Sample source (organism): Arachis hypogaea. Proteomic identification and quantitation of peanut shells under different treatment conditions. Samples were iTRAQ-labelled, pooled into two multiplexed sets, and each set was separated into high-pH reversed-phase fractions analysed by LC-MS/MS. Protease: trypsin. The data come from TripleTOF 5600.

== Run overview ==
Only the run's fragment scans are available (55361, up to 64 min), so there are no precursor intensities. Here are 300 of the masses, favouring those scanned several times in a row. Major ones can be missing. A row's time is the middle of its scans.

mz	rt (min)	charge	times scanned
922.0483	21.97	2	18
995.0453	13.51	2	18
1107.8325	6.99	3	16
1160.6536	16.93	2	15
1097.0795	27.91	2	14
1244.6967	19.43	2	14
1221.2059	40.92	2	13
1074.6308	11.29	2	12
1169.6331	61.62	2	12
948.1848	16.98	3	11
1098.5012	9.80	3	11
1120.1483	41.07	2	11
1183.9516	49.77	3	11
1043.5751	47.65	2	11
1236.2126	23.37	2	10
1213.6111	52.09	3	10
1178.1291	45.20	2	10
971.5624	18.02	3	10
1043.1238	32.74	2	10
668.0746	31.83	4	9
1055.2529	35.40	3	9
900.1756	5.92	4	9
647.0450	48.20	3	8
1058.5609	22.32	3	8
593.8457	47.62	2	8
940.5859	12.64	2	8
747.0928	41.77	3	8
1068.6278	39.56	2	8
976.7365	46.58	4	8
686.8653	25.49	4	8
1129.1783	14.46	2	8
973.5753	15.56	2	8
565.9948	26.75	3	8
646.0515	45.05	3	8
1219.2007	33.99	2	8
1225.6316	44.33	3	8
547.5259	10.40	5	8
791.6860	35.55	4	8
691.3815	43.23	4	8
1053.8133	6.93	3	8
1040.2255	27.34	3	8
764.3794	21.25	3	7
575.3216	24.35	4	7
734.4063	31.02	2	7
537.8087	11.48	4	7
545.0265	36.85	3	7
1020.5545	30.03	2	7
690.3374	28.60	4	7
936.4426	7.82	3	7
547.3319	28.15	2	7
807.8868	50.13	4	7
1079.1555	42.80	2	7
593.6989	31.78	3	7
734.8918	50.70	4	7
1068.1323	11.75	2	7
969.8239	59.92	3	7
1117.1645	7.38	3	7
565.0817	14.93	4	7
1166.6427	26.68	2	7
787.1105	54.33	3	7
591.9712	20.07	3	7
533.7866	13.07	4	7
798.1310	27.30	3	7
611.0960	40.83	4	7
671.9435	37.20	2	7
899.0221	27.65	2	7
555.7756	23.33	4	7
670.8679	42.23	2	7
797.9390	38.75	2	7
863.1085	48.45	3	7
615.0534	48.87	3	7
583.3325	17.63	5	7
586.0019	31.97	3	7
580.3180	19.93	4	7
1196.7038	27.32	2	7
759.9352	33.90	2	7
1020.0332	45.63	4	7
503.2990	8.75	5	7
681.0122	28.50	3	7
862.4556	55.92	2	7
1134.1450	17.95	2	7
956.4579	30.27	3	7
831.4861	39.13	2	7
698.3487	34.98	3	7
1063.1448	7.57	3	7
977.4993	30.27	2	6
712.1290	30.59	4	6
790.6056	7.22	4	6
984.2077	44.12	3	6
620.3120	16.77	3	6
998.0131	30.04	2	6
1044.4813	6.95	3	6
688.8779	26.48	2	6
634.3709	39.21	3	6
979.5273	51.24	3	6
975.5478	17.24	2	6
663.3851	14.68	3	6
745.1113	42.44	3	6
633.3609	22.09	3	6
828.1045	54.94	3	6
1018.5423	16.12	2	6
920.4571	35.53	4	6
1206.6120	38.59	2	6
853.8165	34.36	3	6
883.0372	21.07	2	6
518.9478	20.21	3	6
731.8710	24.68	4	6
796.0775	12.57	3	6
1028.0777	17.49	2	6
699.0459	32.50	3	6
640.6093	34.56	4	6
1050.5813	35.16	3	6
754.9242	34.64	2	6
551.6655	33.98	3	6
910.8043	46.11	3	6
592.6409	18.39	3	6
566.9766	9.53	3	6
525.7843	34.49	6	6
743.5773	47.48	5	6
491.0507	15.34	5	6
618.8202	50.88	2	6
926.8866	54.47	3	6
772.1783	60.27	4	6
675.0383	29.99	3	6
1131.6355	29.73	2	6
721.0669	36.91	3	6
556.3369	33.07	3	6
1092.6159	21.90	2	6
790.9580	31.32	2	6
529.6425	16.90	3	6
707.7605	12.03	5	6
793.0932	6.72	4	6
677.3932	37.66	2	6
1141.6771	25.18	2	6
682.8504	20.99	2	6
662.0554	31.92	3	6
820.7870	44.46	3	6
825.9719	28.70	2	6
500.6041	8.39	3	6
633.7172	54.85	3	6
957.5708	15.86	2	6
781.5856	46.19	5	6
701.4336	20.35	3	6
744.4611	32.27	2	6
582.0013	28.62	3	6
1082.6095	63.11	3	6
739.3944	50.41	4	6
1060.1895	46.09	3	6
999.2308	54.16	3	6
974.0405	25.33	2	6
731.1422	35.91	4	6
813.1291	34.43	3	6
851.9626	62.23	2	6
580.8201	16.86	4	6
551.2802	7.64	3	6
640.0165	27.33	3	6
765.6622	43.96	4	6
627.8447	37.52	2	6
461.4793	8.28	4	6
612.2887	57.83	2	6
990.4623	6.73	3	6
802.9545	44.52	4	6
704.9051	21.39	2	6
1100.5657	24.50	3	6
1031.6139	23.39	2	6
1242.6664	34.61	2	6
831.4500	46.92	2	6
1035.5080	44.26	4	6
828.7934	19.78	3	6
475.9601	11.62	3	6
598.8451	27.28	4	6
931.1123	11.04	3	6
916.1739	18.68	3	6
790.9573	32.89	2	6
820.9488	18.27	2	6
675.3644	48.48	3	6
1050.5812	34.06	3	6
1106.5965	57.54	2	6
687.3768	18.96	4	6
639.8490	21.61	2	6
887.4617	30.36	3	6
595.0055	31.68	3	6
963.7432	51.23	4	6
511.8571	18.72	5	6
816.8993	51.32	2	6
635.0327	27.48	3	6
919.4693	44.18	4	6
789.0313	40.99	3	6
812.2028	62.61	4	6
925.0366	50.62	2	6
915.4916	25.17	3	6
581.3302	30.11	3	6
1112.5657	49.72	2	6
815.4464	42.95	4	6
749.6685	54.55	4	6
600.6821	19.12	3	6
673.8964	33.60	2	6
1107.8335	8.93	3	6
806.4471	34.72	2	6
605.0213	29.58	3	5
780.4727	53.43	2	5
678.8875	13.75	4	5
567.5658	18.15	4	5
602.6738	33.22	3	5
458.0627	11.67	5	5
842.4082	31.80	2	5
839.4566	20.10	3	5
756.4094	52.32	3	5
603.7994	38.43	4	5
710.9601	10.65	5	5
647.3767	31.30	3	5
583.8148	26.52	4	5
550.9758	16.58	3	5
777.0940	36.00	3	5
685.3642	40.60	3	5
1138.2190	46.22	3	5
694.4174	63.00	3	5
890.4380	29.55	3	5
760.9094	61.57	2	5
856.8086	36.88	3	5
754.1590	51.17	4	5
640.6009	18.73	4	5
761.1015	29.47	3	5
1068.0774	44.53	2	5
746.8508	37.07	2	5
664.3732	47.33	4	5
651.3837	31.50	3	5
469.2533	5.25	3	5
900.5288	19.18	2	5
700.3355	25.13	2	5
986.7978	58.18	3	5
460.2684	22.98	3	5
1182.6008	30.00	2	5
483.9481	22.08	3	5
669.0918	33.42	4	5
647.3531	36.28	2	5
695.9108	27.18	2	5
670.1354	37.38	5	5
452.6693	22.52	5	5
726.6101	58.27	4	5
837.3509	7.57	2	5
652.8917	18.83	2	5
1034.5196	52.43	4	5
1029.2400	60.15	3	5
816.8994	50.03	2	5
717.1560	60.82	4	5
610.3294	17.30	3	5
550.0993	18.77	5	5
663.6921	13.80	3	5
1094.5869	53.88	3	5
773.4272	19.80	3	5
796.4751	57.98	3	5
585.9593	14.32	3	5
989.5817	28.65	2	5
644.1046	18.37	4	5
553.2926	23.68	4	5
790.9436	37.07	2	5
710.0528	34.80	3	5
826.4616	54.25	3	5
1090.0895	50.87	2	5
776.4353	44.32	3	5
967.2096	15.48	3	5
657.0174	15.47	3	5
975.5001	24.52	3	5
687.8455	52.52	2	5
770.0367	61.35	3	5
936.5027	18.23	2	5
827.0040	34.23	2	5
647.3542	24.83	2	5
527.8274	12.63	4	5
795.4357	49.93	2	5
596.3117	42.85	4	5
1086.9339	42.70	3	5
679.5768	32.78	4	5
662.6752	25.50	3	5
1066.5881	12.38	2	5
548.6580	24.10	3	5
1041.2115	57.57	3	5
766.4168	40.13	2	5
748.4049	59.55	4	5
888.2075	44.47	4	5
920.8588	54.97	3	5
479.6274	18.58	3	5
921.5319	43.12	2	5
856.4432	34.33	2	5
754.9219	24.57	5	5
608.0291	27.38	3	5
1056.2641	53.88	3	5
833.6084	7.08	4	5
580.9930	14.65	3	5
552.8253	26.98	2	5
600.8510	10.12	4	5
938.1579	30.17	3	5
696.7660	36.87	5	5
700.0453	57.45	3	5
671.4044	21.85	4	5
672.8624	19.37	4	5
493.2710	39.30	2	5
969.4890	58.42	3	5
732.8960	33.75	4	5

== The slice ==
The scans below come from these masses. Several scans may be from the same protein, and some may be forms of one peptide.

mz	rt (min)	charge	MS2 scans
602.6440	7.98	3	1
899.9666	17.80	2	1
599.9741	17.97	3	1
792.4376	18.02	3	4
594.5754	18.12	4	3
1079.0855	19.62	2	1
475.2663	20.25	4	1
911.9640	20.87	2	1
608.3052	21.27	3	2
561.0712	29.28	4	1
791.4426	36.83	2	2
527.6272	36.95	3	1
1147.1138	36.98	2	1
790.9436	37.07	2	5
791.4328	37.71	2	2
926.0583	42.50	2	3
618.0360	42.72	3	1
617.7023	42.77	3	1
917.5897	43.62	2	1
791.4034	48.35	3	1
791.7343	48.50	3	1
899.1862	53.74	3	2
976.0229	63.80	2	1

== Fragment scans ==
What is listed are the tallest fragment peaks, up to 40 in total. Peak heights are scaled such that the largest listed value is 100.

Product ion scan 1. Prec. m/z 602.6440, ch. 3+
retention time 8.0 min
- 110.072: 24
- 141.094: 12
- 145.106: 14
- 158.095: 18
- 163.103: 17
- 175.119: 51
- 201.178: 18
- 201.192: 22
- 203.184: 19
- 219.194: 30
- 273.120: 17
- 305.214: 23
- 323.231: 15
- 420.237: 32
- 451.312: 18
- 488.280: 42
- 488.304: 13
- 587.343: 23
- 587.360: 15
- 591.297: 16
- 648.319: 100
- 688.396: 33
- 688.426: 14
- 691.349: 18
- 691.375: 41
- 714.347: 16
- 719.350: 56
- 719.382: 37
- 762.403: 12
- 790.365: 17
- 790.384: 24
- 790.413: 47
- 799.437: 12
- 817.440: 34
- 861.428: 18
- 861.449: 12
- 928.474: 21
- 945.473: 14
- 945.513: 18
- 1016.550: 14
Call: [iTRAQ8plex]-DGGGGAAAQETVVVDR (confident)
Annotated peaks: 158.095 y1-NH3 | 175.119 y1 | 273.120 y2-NH3 | 305.214 intact tag | 420.237 b1 | 488.280 y4 | 587.343 y5 | 591.297 b4 | 648.319 b5 | 688.396 y6 | 719.350 b6 | 762.403 a7 | 790.413 b7 | 799.437 y7-H2O | 817.440 y7 | 861.428 b8 | 928.474 y8-NH3 | 945.513 y8 | 1016.550 y9

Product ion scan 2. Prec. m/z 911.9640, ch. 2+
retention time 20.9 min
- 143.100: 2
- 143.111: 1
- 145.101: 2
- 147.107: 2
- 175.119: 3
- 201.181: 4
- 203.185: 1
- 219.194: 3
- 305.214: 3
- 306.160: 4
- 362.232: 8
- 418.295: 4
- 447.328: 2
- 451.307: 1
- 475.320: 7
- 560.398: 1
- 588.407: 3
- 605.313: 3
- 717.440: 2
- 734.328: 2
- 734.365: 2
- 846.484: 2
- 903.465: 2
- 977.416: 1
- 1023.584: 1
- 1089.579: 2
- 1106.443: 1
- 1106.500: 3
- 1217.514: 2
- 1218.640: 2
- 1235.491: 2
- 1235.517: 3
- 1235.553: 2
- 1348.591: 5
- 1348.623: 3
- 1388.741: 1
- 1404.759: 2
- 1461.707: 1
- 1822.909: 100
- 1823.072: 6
Call: [iTRAQ8plex]-GIIEENEEGLEMR (confident)
Annotated peaks: 175.119 y1 | 305.214 intact tag | 306.160 y2 | 362.232 b1 | 447.328 a2 | 475.320 b2 | 560.398 a3 | 588.407 b3 | 605.313 y5 | 717.440 b4 | 846.484 b5 | 903.465 p-NH3²⁺ | 977.416 y8 | 1089.579 b7 | 1106.500 y9 | 1217.514 y10-H2O | 1218.640 b8 | 1235.517 y10 | 1348.591 y11 | 1388.741 b10 | 1461.707 y12

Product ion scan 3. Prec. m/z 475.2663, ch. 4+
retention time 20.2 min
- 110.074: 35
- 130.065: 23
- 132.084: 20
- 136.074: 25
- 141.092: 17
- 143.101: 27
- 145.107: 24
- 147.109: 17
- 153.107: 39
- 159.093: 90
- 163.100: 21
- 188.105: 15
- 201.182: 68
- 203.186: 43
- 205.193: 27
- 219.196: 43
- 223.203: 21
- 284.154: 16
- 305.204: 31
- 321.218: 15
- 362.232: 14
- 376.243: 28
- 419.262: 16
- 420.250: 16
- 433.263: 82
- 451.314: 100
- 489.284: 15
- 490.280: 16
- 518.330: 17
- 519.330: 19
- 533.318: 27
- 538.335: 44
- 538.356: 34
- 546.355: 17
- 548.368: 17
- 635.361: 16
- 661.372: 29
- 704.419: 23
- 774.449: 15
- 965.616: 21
Call: [iTRAQ8plex]-QLSAVGAWENSK[iTRAQ8plex] (fairly confident)
Annotated peaks: 159.093 Imm-W | 433.263 b1 | 451.314 y1 | 538.356 y2 | 546.355 b2 | 635.361 y3-NH3 | 704.419 b4

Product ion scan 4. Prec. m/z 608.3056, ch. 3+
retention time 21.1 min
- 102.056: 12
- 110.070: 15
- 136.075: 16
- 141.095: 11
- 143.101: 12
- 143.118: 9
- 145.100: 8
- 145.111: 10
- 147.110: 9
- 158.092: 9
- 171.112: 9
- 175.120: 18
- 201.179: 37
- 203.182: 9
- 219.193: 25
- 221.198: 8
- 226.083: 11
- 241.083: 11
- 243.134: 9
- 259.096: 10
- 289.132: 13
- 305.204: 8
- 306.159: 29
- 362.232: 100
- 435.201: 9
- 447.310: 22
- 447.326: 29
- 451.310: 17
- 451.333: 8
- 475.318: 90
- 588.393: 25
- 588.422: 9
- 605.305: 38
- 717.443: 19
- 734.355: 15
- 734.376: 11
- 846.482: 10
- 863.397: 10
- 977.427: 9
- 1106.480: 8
The same neutral mass as scan 2, in a different charge state and at about the same time. Recurring here: scan 2's b3, b4, b5, y1, y2, y5, y8 and y9.
Call: [iTRAQ8plex]-GIIEENEEGLEMR (confident)
Annotated peaks: 102.056 Imm-E | 143.118 int(GL-CO) | 158.092 y1-NH3 | 171.112 int(GL) | 175.120 y1 | 243.134 int(IE) | 289.132 y2-NH3 | 306.159 y2 | 362.232 b1 | 435.201 y3 | 447.326 a2 | 475.318 b2 | 588.393 b3 | 605.305 y5 | 717.443 b4 | 734.355 y6 | 846.482 b5 | 863.397 y7 | 977.427 y8 | 1106.480 y9

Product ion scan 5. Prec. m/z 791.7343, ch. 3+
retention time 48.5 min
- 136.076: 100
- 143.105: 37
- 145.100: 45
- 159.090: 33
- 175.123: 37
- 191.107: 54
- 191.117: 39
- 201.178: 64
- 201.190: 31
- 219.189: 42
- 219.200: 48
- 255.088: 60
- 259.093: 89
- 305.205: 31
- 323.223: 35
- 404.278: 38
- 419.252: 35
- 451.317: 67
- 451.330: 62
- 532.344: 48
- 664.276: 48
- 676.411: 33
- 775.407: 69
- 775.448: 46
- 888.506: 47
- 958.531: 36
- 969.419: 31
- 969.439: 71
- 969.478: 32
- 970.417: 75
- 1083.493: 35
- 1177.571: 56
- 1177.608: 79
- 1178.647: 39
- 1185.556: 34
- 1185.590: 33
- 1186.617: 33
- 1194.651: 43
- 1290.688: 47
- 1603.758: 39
Call: [iTRAQ8plex]-NIENISSDILGFTGDESTR picked at isotope +1 (leaning)
Annotated peaks: 419.252 b1 | 532.344 b2 | 888.506 b5 | 958.531 b6-NH3 | 969.419 y9 | 970.417 y9 M+1 | 1177.571 y11-H2O | 1177.608 b8 | 1290.688 b9

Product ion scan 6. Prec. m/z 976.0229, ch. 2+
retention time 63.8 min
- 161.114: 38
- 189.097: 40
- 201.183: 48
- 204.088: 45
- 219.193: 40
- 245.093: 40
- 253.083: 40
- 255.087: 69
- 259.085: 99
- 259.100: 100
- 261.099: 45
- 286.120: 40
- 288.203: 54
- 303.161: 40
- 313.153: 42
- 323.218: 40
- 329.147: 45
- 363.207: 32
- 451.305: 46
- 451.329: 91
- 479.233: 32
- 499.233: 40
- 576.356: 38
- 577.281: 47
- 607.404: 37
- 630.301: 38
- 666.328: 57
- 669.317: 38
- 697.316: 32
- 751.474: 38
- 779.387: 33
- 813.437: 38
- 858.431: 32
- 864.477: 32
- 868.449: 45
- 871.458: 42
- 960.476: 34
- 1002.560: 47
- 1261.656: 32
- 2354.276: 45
Call: not identified

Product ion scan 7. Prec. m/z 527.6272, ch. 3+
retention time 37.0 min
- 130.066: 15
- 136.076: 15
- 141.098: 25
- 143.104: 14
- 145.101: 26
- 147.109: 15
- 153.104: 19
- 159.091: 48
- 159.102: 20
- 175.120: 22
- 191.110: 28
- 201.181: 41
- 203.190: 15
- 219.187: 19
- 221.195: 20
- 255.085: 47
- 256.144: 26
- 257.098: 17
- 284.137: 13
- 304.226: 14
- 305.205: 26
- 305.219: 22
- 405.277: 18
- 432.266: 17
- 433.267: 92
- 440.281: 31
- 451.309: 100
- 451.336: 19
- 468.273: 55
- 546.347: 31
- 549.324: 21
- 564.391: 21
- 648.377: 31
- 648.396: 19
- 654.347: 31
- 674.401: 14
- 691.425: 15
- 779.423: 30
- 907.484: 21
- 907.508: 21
Call: [iTRAQ8plex]-QIQQMVNFIR (confident)
Annotated peaks: 175.120 y1 | 405.277 a1 | 433.267 b1 | 546.347 b2 | 549.324 y4 | 648.377 y5 | 674.401 b3 | 779.423 y6 | 907.484 y7

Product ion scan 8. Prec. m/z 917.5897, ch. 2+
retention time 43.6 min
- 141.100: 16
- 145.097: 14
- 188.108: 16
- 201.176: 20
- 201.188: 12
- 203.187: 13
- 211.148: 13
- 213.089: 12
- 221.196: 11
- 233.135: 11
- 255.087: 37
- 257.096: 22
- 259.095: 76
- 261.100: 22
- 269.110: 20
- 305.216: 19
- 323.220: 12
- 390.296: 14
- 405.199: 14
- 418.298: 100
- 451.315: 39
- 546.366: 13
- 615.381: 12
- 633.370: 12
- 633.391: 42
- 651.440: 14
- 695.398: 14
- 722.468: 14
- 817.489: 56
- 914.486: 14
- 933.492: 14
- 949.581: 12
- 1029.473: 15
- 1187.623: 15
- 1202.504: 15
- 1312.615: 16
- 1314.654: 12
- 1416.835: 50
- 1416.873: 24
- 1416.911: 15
Call: [iTRAQ8plex]-IPASIVNLASLK[iTRAQ8plex] (fairly confident)
Annotated peaks: 390.296 a1 | 418.298 b1 | 451.315 y1 | 651.440 y3 | 722.468 y4 | 949.581 y6 | 1416.873 y11

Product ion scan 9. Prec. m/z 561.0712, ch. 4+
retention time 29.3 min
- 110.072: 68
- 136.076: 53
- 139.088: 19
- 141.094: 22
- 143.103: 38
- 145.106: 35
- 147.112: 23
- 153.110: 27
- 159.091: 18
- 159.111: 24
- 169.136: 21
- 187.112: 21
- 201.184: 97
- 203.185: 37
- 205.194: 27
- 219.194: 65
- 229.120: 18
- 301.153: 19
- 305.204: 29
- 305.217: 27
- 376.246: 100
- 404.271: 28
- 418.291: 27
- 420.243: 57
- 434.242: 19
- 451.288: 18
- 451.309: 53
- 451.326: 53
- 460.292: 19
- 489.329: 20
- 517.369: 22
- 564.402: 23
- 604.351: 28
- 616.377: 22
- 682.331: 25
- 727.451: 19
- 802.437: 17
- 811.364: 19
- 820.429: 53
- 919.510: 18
Call: [iTRAQ8plex]-ALN[Deamidated]SEVVSVNPVYLK[iTRAQ8plex] (confident)
Annotated peaks: 136.076 Imm-Y | 376.246 b1 | 451.326 y1 | 489.329 b2 | 564.402 y2 | 604.351 b3 | 727.451 y3 | 802.437 b5-H2O | 820.429 b5 | 919.510 b6

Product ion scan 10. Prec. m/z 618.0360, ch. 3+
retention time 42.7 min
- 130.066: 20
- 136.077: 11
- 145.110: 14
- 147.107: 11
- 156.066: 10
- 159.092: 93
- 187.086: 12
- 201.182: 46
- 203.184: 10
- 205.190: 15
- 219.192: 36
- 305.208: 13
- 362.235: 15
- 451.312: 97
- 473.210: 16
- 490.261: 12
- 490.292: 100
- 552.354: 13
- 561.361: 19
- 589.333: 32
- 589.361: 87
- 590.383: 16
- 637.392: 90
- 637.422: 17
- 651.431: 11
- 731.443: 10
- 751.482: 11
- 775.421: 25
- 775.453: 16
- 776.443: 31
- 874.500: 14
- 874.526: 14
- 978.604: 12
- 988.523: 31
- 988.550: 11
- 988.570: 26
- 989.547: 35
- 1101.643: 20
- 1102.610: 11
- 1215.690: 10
Call: [iTRAQ8plex]-GQVWVGGLLWK[iTRAQ8plex] picked at isotope +1 (confident)
Annotated peaks: 159.092 Imm-W | 362.235 b1 | 451.312 y1 | 490.292 b2 | 561.361 a3 | 589.361 b3 | 637.392 y2 | 775.453 b4 | 874.500 b5 | 988.550 b7 | 989.547 b7 M+1 | 1101.643 b8

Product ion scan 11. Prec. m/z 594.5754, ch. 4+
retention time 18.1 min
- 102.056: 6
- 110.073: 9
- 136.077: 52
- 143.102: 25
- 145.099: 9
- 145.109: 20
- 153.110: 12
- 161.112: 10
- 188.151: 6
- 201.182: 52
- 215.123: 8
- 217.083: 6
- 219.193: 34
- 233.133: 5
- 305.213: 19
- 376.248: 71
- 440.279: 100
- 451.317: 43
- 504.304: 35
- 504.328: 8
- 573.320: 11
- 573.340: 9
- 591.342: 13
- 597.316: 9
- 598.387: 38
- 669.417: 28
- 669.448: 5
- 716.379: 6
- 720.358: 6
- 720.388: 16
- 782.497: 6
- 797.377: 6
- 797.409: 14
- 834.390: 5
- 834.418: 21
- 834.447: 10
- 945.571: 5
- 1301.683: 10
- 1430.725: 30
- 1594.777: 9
Call: [iTRAQ8plex]-AM[Oxidation]VVDDVLDSMPLFAK[iTRAQ8plex] (tentative); or [iTRAQ8plex]-AMVVDDVLDSM[Oxidation]PLFAK[iTRAQ8plex] (doubtful)
Localization is not certain.
Annotated peaks, assuming the first: 376.248 b1 | 440.279 y5²⁺ | 451.317 y1 | 669.417 y3 | 782.497 y4 | 1301.683 b10-CH4SO

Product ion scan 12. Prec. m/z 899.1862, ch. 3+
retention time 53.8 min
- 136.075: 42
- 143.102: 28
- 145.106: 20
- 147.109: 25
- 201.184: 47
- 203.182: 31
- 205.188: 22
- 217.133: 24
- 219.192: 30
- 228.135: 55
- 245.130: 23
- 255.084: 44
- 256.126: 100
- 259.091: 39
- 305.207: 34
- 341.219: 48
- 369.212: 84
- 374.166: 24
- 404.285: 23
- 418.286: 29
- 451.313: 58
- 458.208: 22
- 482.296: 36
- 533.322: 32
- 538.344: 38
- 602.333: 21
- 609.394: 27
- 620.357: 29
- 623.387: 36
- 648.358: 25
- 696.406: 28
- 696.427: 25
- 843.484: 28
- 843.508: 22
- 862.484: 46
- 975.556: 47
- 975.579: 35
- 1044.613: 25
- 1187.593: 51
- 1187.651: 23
Call: [iTRAQ8plex]-TGANTLLPTPFETLAQITAK[iTRAQ8plex] (tentative)
Annotated peaks: 451.313 y1 | 648.358 b4 | 862.484 b6 | 975.579 b7

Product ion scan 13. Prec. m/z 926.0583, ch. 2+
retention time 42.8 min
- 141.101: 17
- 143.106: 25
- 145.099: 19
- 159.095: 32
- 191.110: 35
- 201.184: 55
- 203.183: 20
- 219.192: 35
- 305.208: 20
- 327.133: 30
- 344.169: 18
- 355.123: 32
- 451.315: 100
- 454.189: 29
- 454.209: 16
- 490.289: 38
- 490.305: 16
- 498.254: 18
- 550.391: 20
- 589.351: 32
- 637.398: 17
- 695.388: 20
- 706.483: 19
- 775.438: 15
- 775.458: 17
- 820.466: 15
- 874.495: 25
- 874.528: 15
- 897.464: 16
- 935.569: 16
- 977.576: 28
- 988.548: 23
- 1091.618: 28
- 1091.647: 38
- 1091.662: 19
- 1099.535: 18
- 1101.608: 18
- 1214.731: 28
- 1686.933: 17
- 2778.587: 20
Call: [iTRAQ8plex]-GQVWVGGLLWK[iTRAQ8plex] (confident)
Annotated peaks: 159.095 Imm-W | 451.315 y1 | 490.289 b2 | 589.351 b3 | 637.398 y2 | 775.438 b4 | 874.495 b5 | 988.548 b7 | 1101.608 b8 | 1214.731 b9

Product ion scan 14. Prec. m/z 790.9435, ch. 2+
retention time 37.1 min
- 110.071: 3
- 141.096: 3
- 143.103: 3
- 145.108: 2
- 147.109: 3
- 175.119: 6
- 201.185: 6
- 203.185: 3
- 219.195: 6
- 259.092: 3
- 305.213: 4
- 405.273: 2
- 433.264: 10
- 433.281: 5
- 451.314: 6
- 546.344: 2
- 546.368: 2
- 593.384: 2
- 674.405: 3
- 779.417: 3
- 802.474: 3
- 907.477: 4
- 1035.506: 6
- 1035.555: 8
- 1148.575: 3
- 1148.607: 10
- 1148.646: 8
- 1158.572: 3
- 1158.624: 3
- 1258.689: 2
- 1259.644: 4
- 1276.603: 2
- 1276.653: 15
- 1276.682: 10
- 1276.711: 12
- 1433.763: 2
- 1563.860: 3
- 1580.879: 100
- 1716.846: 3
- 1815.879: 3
The same neutral mass as scan 7, at another charge and at about the same time. Recurring here: that scan's b1, b2, b3, y1, y6 and y7.
Call: [iTRAQ8plex]-QIQQMVNFIR (confident)
Annotated peaks: 175.119 y1 | 305.213 intact tag | 405.273 a1 | 433.264 b1 | 546.344 b2 | 674.405 b3 | 779.417 y6 | 802.474 b4 | 907.477 y7 | 1035.555 y8 | 1148.607 y9 | 1276.653 b8-NH3 | 1580.879 p

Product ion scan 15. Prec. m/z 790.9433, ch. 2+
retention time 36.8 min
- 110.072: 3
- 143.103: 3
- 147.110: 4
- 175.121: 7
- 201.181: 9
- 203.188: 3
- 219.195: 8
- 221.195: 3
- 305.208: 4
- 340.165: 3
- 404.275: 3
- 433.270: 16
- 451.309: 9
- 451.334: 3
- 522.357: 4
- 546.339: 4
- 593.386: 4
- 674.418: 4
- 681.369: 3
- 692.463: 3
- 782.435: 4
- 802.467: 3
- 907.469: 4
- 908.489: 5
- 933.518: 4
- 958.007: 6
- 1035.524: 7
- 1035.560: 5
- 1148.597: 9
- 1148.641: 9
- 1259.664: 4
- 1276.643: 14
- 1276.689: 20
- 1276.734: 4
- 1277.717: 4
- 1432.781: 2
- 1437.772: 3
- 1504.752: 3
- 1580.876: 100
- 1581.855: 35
Same precursor as scan 14 and at about the same time. Shared peaks include scan 14's b1, b3, b4, y1 and y7.
Call: [iTRAQ8plex]-QIQQMVNFIR (confident)
Annotated peaks: 175.121 y1 | 433.270 b1 | 674.418 b3 | 782.435 p-NH3²⁺ | 802.467 b4 | 907.469 y7 | 933.518 b5 | 1035.524 y8 | 1148.641 y9 | 1276.643 b8-NH3

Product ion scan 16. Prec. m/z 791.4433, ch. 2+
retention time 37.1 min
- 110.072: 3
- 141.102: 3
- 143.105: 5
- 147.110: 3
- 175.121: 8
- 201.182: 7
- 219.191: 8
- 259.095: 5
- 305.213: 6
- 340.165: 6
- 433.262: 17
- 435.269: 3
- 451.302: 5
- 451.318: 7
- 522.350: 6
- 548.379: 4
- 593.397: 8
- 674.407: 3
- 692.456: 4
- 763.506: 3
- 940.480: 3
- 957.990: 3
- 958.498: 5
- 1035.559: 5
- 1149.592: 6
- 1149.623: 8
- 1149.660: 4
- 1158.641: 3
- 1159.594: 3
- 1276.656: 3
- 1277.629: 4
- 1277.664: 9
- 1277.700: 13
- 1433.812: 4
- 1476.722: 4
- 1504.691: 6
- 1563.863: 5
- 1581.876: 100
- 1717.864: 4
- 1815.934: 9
Call: [iTRAQ8plex]-QIQQMVNFIR picked at isotope +1 (doubtful); or [iTRAQ8plex]-QIQQ[Deamidated]MVNFIR (doubtful); or [iTRAQ8plex]-QIQQMVN[Deamidated]FIR (doubtful)
Annotated peaks, assuming the first: 175.121 y1 | 305.213 intact tag | 435.269 y3 | 674.407 b3 | 1035.559 y8 | 1276.656 b8-NH3 | 1277.664 b8-NH3 M+1

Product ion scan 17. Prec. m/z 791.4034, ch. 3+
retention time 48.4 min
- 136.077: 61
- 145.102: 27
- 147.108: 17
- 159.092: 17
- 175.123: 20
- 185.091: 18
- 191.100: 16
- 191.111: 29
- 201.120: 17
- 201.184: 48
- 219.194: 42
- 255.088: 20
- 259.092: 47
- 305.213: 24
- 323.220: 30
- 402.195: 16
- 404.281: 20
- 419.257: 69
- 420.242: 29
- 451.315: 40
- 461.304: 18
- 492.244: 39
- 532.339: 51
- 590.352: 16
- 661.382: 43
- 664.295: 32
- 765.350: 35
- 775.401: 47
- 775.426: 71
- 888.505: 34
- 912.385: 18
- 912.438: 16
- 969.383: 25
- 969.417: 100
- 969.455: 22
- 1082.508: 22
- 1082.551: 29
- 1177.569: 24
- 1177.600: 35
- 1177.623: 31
Call: [iTRAQ8plex]-NIENISSDILGFTGDESTR (confident)
Annotated peaks: 305.213 intact tag | 402.195 int(NISS) | 419.257 b1 | 492.244 y4 | 532.339 b2 | 661.382 b3 | 664.295 y6 | 765.350 y7 | 775.426 b4 | 888.505 b5 | 969.417 y9 | 1082.508 y10 | 1177.600 b8

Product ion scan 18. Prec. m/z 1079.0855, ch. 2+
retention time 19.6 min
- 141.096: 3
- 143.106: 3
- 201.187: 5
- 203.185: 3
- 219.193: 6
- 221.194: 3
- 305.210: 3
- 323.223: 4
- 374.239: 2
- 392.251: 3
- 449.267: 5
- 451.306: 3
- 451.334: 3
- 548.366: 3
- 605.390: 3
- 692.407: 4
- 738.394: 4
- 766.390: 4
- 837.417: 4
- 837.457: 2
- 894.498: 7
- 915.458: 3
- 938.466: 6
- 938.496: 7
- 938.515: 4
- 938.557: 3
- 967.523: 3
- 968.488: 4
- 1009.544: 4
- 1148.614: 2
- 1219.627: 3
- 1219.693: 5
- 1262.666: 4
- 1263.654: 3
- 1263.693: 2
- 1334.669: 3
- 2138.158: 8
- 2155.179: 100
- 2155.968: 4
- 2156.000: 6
Call: [iTRAQ8plex]-SGPGYATPLDAMSGPK[iTRAQ8plex] (confident)
Annotated peaks: 305.210 intact tag | 392.251 b1 | 449.267 b2 | 548.366 y2 | 605.390 y3 | 766.390 b5 | 837.457 b6 | 894.498 y6 | 938.496 b7 | 1009.544 y7 | 1148.614 b9 | 1263.654 b10 | 1334.669 b11

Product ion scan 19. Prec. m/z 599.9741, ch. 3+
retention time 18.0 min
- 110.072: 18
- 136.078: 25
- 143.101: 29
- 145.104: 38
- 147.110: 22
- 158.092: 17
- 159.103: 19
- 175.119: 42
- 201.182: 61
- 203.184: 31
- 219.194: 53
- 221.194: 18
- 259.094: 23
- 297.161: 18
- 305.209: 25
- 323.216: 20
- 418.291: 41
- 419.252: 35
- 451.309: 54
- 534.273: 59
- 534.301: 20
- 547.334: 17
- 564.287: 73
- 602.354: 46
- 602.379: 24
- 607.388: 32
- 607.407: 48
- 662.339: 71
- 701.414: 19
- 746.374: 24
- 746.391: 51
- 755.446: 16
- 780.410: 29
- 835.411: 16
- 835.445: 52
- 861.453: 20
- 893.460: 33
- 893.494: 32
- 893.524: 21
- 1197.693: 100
Call: [iTRAQ8plex]-NDQFQC[Carbamidomethyl]VGVSALR (confident)
Annotated peaks: 158.092 y1-NH3 | 175.119 y1 | 305.209 intact tag | 419.252 b1 | 534.273 b2 | 602.354 y6 | 662.339 b3 | 701.414 y7 | 861.453 y8

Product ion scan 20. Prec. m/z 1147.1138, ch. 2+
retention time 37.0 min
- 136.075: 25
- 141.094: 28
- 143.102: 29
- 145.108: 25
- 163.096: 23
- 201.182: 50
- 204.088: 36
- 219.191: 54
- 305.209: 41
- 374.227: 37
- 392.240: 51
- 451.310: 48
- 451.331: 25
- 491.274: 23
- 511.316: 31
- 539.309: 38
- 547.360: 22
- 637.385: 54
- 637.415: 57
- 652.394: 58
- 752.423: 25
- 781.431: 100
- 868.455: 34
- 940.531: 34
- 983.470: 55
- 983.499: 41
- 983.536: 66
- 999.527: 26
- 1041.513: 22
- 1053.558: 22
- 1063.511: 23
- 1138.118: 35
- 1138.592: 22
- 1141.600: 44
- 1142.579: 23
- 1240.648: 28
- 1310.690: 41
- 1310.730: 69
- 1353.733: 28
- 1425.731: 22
Call: [iTRAQ8plex]-SFLESN[Deamidated]GTVLSTDWK[iTRAQ8plex] (confident)
Annotated peaks: 305.209 intact tag | 392.240 b1 | 451.310 y1 | 511.316 a2 | 539.309 b2 | 637.385 y2 | 652.394 b3 | 752.423 y3 | 781.431 b4 | 868.455 b5 | 983.499 b6 | 1138.118 p-H2O²⁺ | 1138.592 p-NH3²⁺ | 1240.648 b9 | 1310.730 y9 | 1353.733 b10 | 1425.731 y10

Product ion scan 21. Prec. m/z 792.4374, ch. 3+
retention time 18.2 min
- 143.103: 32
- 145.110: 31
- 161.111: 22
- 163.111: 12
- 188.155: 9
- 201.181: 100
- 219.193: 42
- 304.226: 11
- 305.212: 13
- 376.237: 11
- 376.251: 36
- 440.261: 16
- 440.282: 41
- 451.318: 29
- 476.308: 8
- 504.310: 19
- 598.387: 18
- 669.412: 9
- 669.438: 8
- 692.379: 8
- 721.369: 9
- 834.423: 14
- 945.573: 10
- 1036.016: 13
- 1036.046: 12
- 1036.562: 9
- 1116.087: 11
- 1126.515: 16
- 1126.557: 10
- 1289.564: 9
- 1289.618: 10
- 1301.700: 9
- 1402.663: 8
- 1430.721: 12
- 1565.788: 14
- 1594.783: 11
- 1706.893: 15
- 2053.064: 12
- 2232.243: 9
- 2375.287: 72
Call: unknown

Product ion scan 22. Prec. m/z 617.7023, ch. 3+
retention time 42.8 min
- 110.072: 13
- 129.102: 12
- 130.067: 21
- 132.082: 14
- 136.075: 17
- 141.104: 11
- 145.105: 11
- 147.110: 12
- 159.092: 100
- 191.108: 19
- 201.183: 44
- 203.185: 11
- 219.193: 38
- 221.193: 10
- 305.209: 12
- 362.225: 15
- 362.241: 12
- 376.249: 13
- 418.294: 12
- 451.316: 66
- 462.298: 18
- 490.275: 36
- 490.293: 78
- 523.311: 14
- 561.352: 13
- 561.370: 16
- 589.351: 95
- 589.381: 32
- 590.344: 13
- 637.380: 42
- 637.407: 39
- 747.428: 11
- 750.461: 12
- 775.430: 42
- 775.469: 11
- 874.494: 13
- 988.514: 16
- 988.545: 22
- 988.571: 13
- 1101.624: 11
Same neutral mass as scan 13, in a different charge state and at about the same time. Shared peaks include scan 13's b2, b3, b4, b5, b7, b8, y1 and y2.
Call: [iTRAQ8plex]-GQVWVGGLLWK[iTRAQ8plex] (confident)
Annotated peaks: 159.092 Imm-W | 305.209 intact tag | 362.241 b1 | 451.316 y1 | 462.298 a2 | 490.293 b2 | 561.370 a3 | 589.351 b3 | 637.407 y2 | 775.430 b4 | 874.494 b5 | 988.545 b7 | 1101.624 b8

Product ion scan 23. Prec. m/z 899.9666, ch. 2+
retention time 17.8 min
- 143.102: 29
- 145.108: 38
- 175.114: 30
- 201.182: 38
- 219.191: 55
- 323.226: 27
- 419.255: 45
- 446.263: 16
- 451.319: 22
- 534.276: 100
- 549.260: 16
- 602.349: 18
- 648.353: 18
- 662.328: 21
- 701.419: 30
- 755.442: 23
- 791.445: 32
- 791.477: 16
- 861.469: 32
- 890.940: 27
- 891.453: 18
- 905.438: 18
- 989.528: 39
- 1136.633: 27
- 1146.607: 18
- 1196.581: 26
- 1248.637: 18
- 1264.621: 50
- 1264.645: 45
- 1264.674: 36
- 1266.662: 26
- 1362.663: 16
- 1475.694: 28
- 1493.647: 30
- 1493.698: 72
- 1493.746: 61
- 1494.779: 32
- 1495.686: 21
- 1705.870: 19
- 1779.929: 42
Call: [iTRAQ8plex]-NDQFQC[Carbamidomethyl]VGVSALR picked at isotope +1 (confident)
Annotated peaks: 419.255 b1 | 534.276 b2 | 662.328 b3 | 701.419 y7 | 861.469 y8 | 890.940 p-NH3²⁺ | 989.528 y9 | 1196.581 b7 | 1264.645 y11 | 1362.663 y12-NH3 | 1493.698 b11-NH3

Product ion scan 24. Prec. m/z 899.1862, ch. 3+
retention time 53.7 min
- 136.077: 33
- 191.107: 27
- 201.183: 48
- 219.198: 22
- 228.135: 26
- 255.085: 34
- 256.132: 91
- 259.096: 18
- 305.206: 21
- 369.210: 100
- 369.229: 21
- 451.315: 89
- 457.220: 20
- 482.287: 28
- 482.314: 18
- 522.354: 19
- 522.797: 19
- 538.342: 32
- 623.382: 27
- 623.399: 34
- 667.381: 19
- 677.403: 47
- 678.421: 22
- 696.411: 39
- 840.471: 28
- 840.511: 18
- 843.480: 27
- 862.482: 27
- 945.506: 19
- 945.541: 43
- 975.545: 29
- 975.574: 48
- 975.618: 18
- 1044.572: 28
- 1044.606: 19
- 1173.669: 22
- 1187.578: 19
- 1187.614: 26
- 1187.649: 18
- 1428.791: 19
Call: [iTRAQ8plex]-TGANTLLPTPFETLAQITAK[iTRAQ8plex] (fairly confident)
Annotated peaks: 451.315 y1 | 522.354 y2 | 623.399 y3 | 862.482 b6 | 975.574 b7 | 1173.669 b9

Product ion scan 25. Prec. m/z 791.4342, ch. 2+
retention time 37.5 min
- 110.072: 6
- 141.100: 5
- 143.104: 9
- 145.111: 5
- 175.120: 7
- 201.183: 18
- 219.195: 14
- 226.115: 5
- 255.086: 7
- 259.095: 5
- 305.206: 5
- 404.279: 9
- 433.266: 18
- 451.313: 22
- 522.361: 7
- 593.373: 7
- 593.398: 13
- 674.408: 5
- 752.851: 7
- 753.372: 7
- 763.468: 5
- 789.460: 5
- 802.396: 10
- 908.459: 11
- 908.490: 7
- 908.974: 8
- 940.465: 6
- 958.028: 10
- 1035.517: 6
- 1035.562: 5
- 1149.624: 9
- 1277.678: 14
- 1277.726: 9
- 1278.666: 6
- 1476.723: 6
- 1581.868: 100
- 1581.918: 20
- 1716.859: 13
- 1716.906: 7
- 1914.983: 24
Call: [iTRAQ8plex]-QIQQMVN[Deamidated]FIR (doubtful); or [iTRAQ8plex]-QIQQ[Deamidated]MVNFIR (doubtful)
Localization is not certain.
Annotated peaks, assuming the first: 175.120 y1 | 433.266 b1 | 674.408 b3 | 908.459 y7 | 1149.624 y9 | 1581.868 p

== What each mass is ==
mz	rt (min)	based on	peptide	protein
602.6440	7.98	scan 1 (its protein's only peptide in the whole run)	[iTRAQ8plex]-DGGGGAAAQETVVVDR	MATH domain-containing protein (A0A445C128) (rests on one peptide)
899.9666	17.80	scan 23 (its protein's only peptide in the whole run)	[iTRAQ8plex]-NDQFQC[Carbamidomethyl]VGVSALR picked at isotope +1	Cupin type-1 domain-containing protein (A0A444YLR8) (rests on one peptide)
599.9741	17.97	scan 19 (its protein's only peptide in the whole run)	[iTRAQ8plex]-NDQFQC[Carbamidomethyl]VGVSALR	Cupin type-1 domain-containing protein (A0A444YLR8) (rests on one peptide)
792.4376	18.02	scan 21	not assigned	-
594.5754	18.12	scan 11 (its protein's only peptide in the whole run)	[iTRAQ8plex]-AM[Oxidation]VVDDVLDSMPLFAK[iTRAQ8plex] (only a guess)	Graves disease carrier protein (A0A444YZF2), if the peptide is right (rests on one peptide)
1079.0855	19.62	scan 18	[iTRAQ8plex]-SGPGYATPLDAMSGPK[iTRAQ8plex]	Selenium-binding protein (A0A445AAR7)
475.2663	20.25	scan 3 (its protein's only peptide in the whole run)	[iTRAQ8plex]-QLSAVGAWENSK[iTRAQ8plex]	Remorin C-terminal domain-containing protein (A0A445BQV4) (rests on one peptide)
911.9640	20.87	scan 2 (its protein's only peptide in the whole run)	[iTRAQ8plex]-GIIEENEEGLEMR	Glycosyltransferase (A0A445EHA2) (rests on one peptide)
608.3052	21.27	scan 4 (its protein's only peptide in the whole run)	[iTRAQ8plex]-GIIEENEEGLEMR	Glycosyltransferase (A0A445EHA2) (rests on one peptide)
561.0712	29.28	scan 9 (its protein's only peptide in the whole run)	[iTRAQ8plex]-ALN[Deamidated]SEVVSVNPVYLK[iTRAQ8plex]	N-acyl-aliphatic-L-amino acid amidohydrolase (A0A445B6X6) (rests on one peptide)
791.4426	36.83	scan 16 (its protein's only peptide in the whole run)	[iTRAQ8plex]-QIQQMVNFIR picked at isotope +1 (only a guess)	V-type proton ATPase subunit E (A0A444XE77), if the peptide is right (rests on one peptide)
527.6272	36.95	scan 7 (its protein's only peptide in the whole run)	[iTRAQ8plex]-QIQQMVNFIR	V-type proton ATPase subunit E (A0A444XE77) (rests on one peptide)
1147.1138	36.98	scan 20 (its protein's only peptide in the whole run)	[iTRAQ8plex]-SFLESN[Deamidated]GTVLSTDWK[iTRAQ8plex]	Protein SGT1 homolog (A0A445D6C3) (rests on one peptide)
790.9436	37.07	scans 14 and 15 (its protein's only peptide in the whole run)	[iTRAQ8plex]-QIQQMVNFIR	V-type proton ATPase subunit E (A0A444XE77) (rests on one peptide)
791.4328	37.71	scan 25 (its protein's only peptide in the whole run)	[iTRAQ8plex]-QIQQMVN[Deamidated]FIR (only a guess)	V-type proton ATPase subunit E (A0A444XE77), if the peptide is right (rests on one peptide)
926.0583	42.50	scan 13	[iTRAQ8plex]-GQVWVGGLLWK[iTRAQ8plex]	Selenium-binding protein (A0A445AAR7)
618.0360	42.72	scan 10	[iTRAQ8plex]-GQVWVGGLLWK[iTRAQ8plex] picked at isotope +1	Selenium-binding protein (A0A445AAR7)
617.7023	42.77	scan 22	[iTRAQ8plex]-GQVWVGGLLWK[iTRAQ8plex]	Selenium-binding protein (A0A445AAR7)
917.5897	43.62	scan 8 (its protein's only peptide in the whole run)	[iTRAQ8plex]-IPASIVNLASLK[iTRAQ8plex]	Uncharacterized protein (A0A444Y1M9) (rests on one peptide)
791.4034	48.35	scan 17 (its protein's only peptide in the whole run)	[iTRAQ8plex]-NIENISSDILGFTGDESTR	Mce/MlaD domain-containing protein (A0A445C4C4) (rests on one peptide)
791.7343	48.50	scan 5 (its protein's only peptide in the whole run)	[iTRAQ8plex]-NIENISSDILGFTGDESTR picked at isotope +1 (uncertain)	Mce/MlaD domain-containing protein (A0A445C4C4), if the peptide is right (rests on one peptide)
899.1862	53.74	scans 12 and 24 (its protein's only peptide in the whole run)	[iTRAQ8plex]-TGANTLLPTPFETLAQITAK[iTRAQ8plex]	Peroxidase (A0A6B9V944) (rests on one peptide)
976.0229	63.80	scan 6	not assigned	-

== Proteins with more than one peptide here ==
- Scans 10, 13, 18 and 22: 2 peptides of Selenium-binding protein (Ahy_B03g068764, A0A445AAR7). These scans cover residues 29-44 and 369-379 of its 494 residues.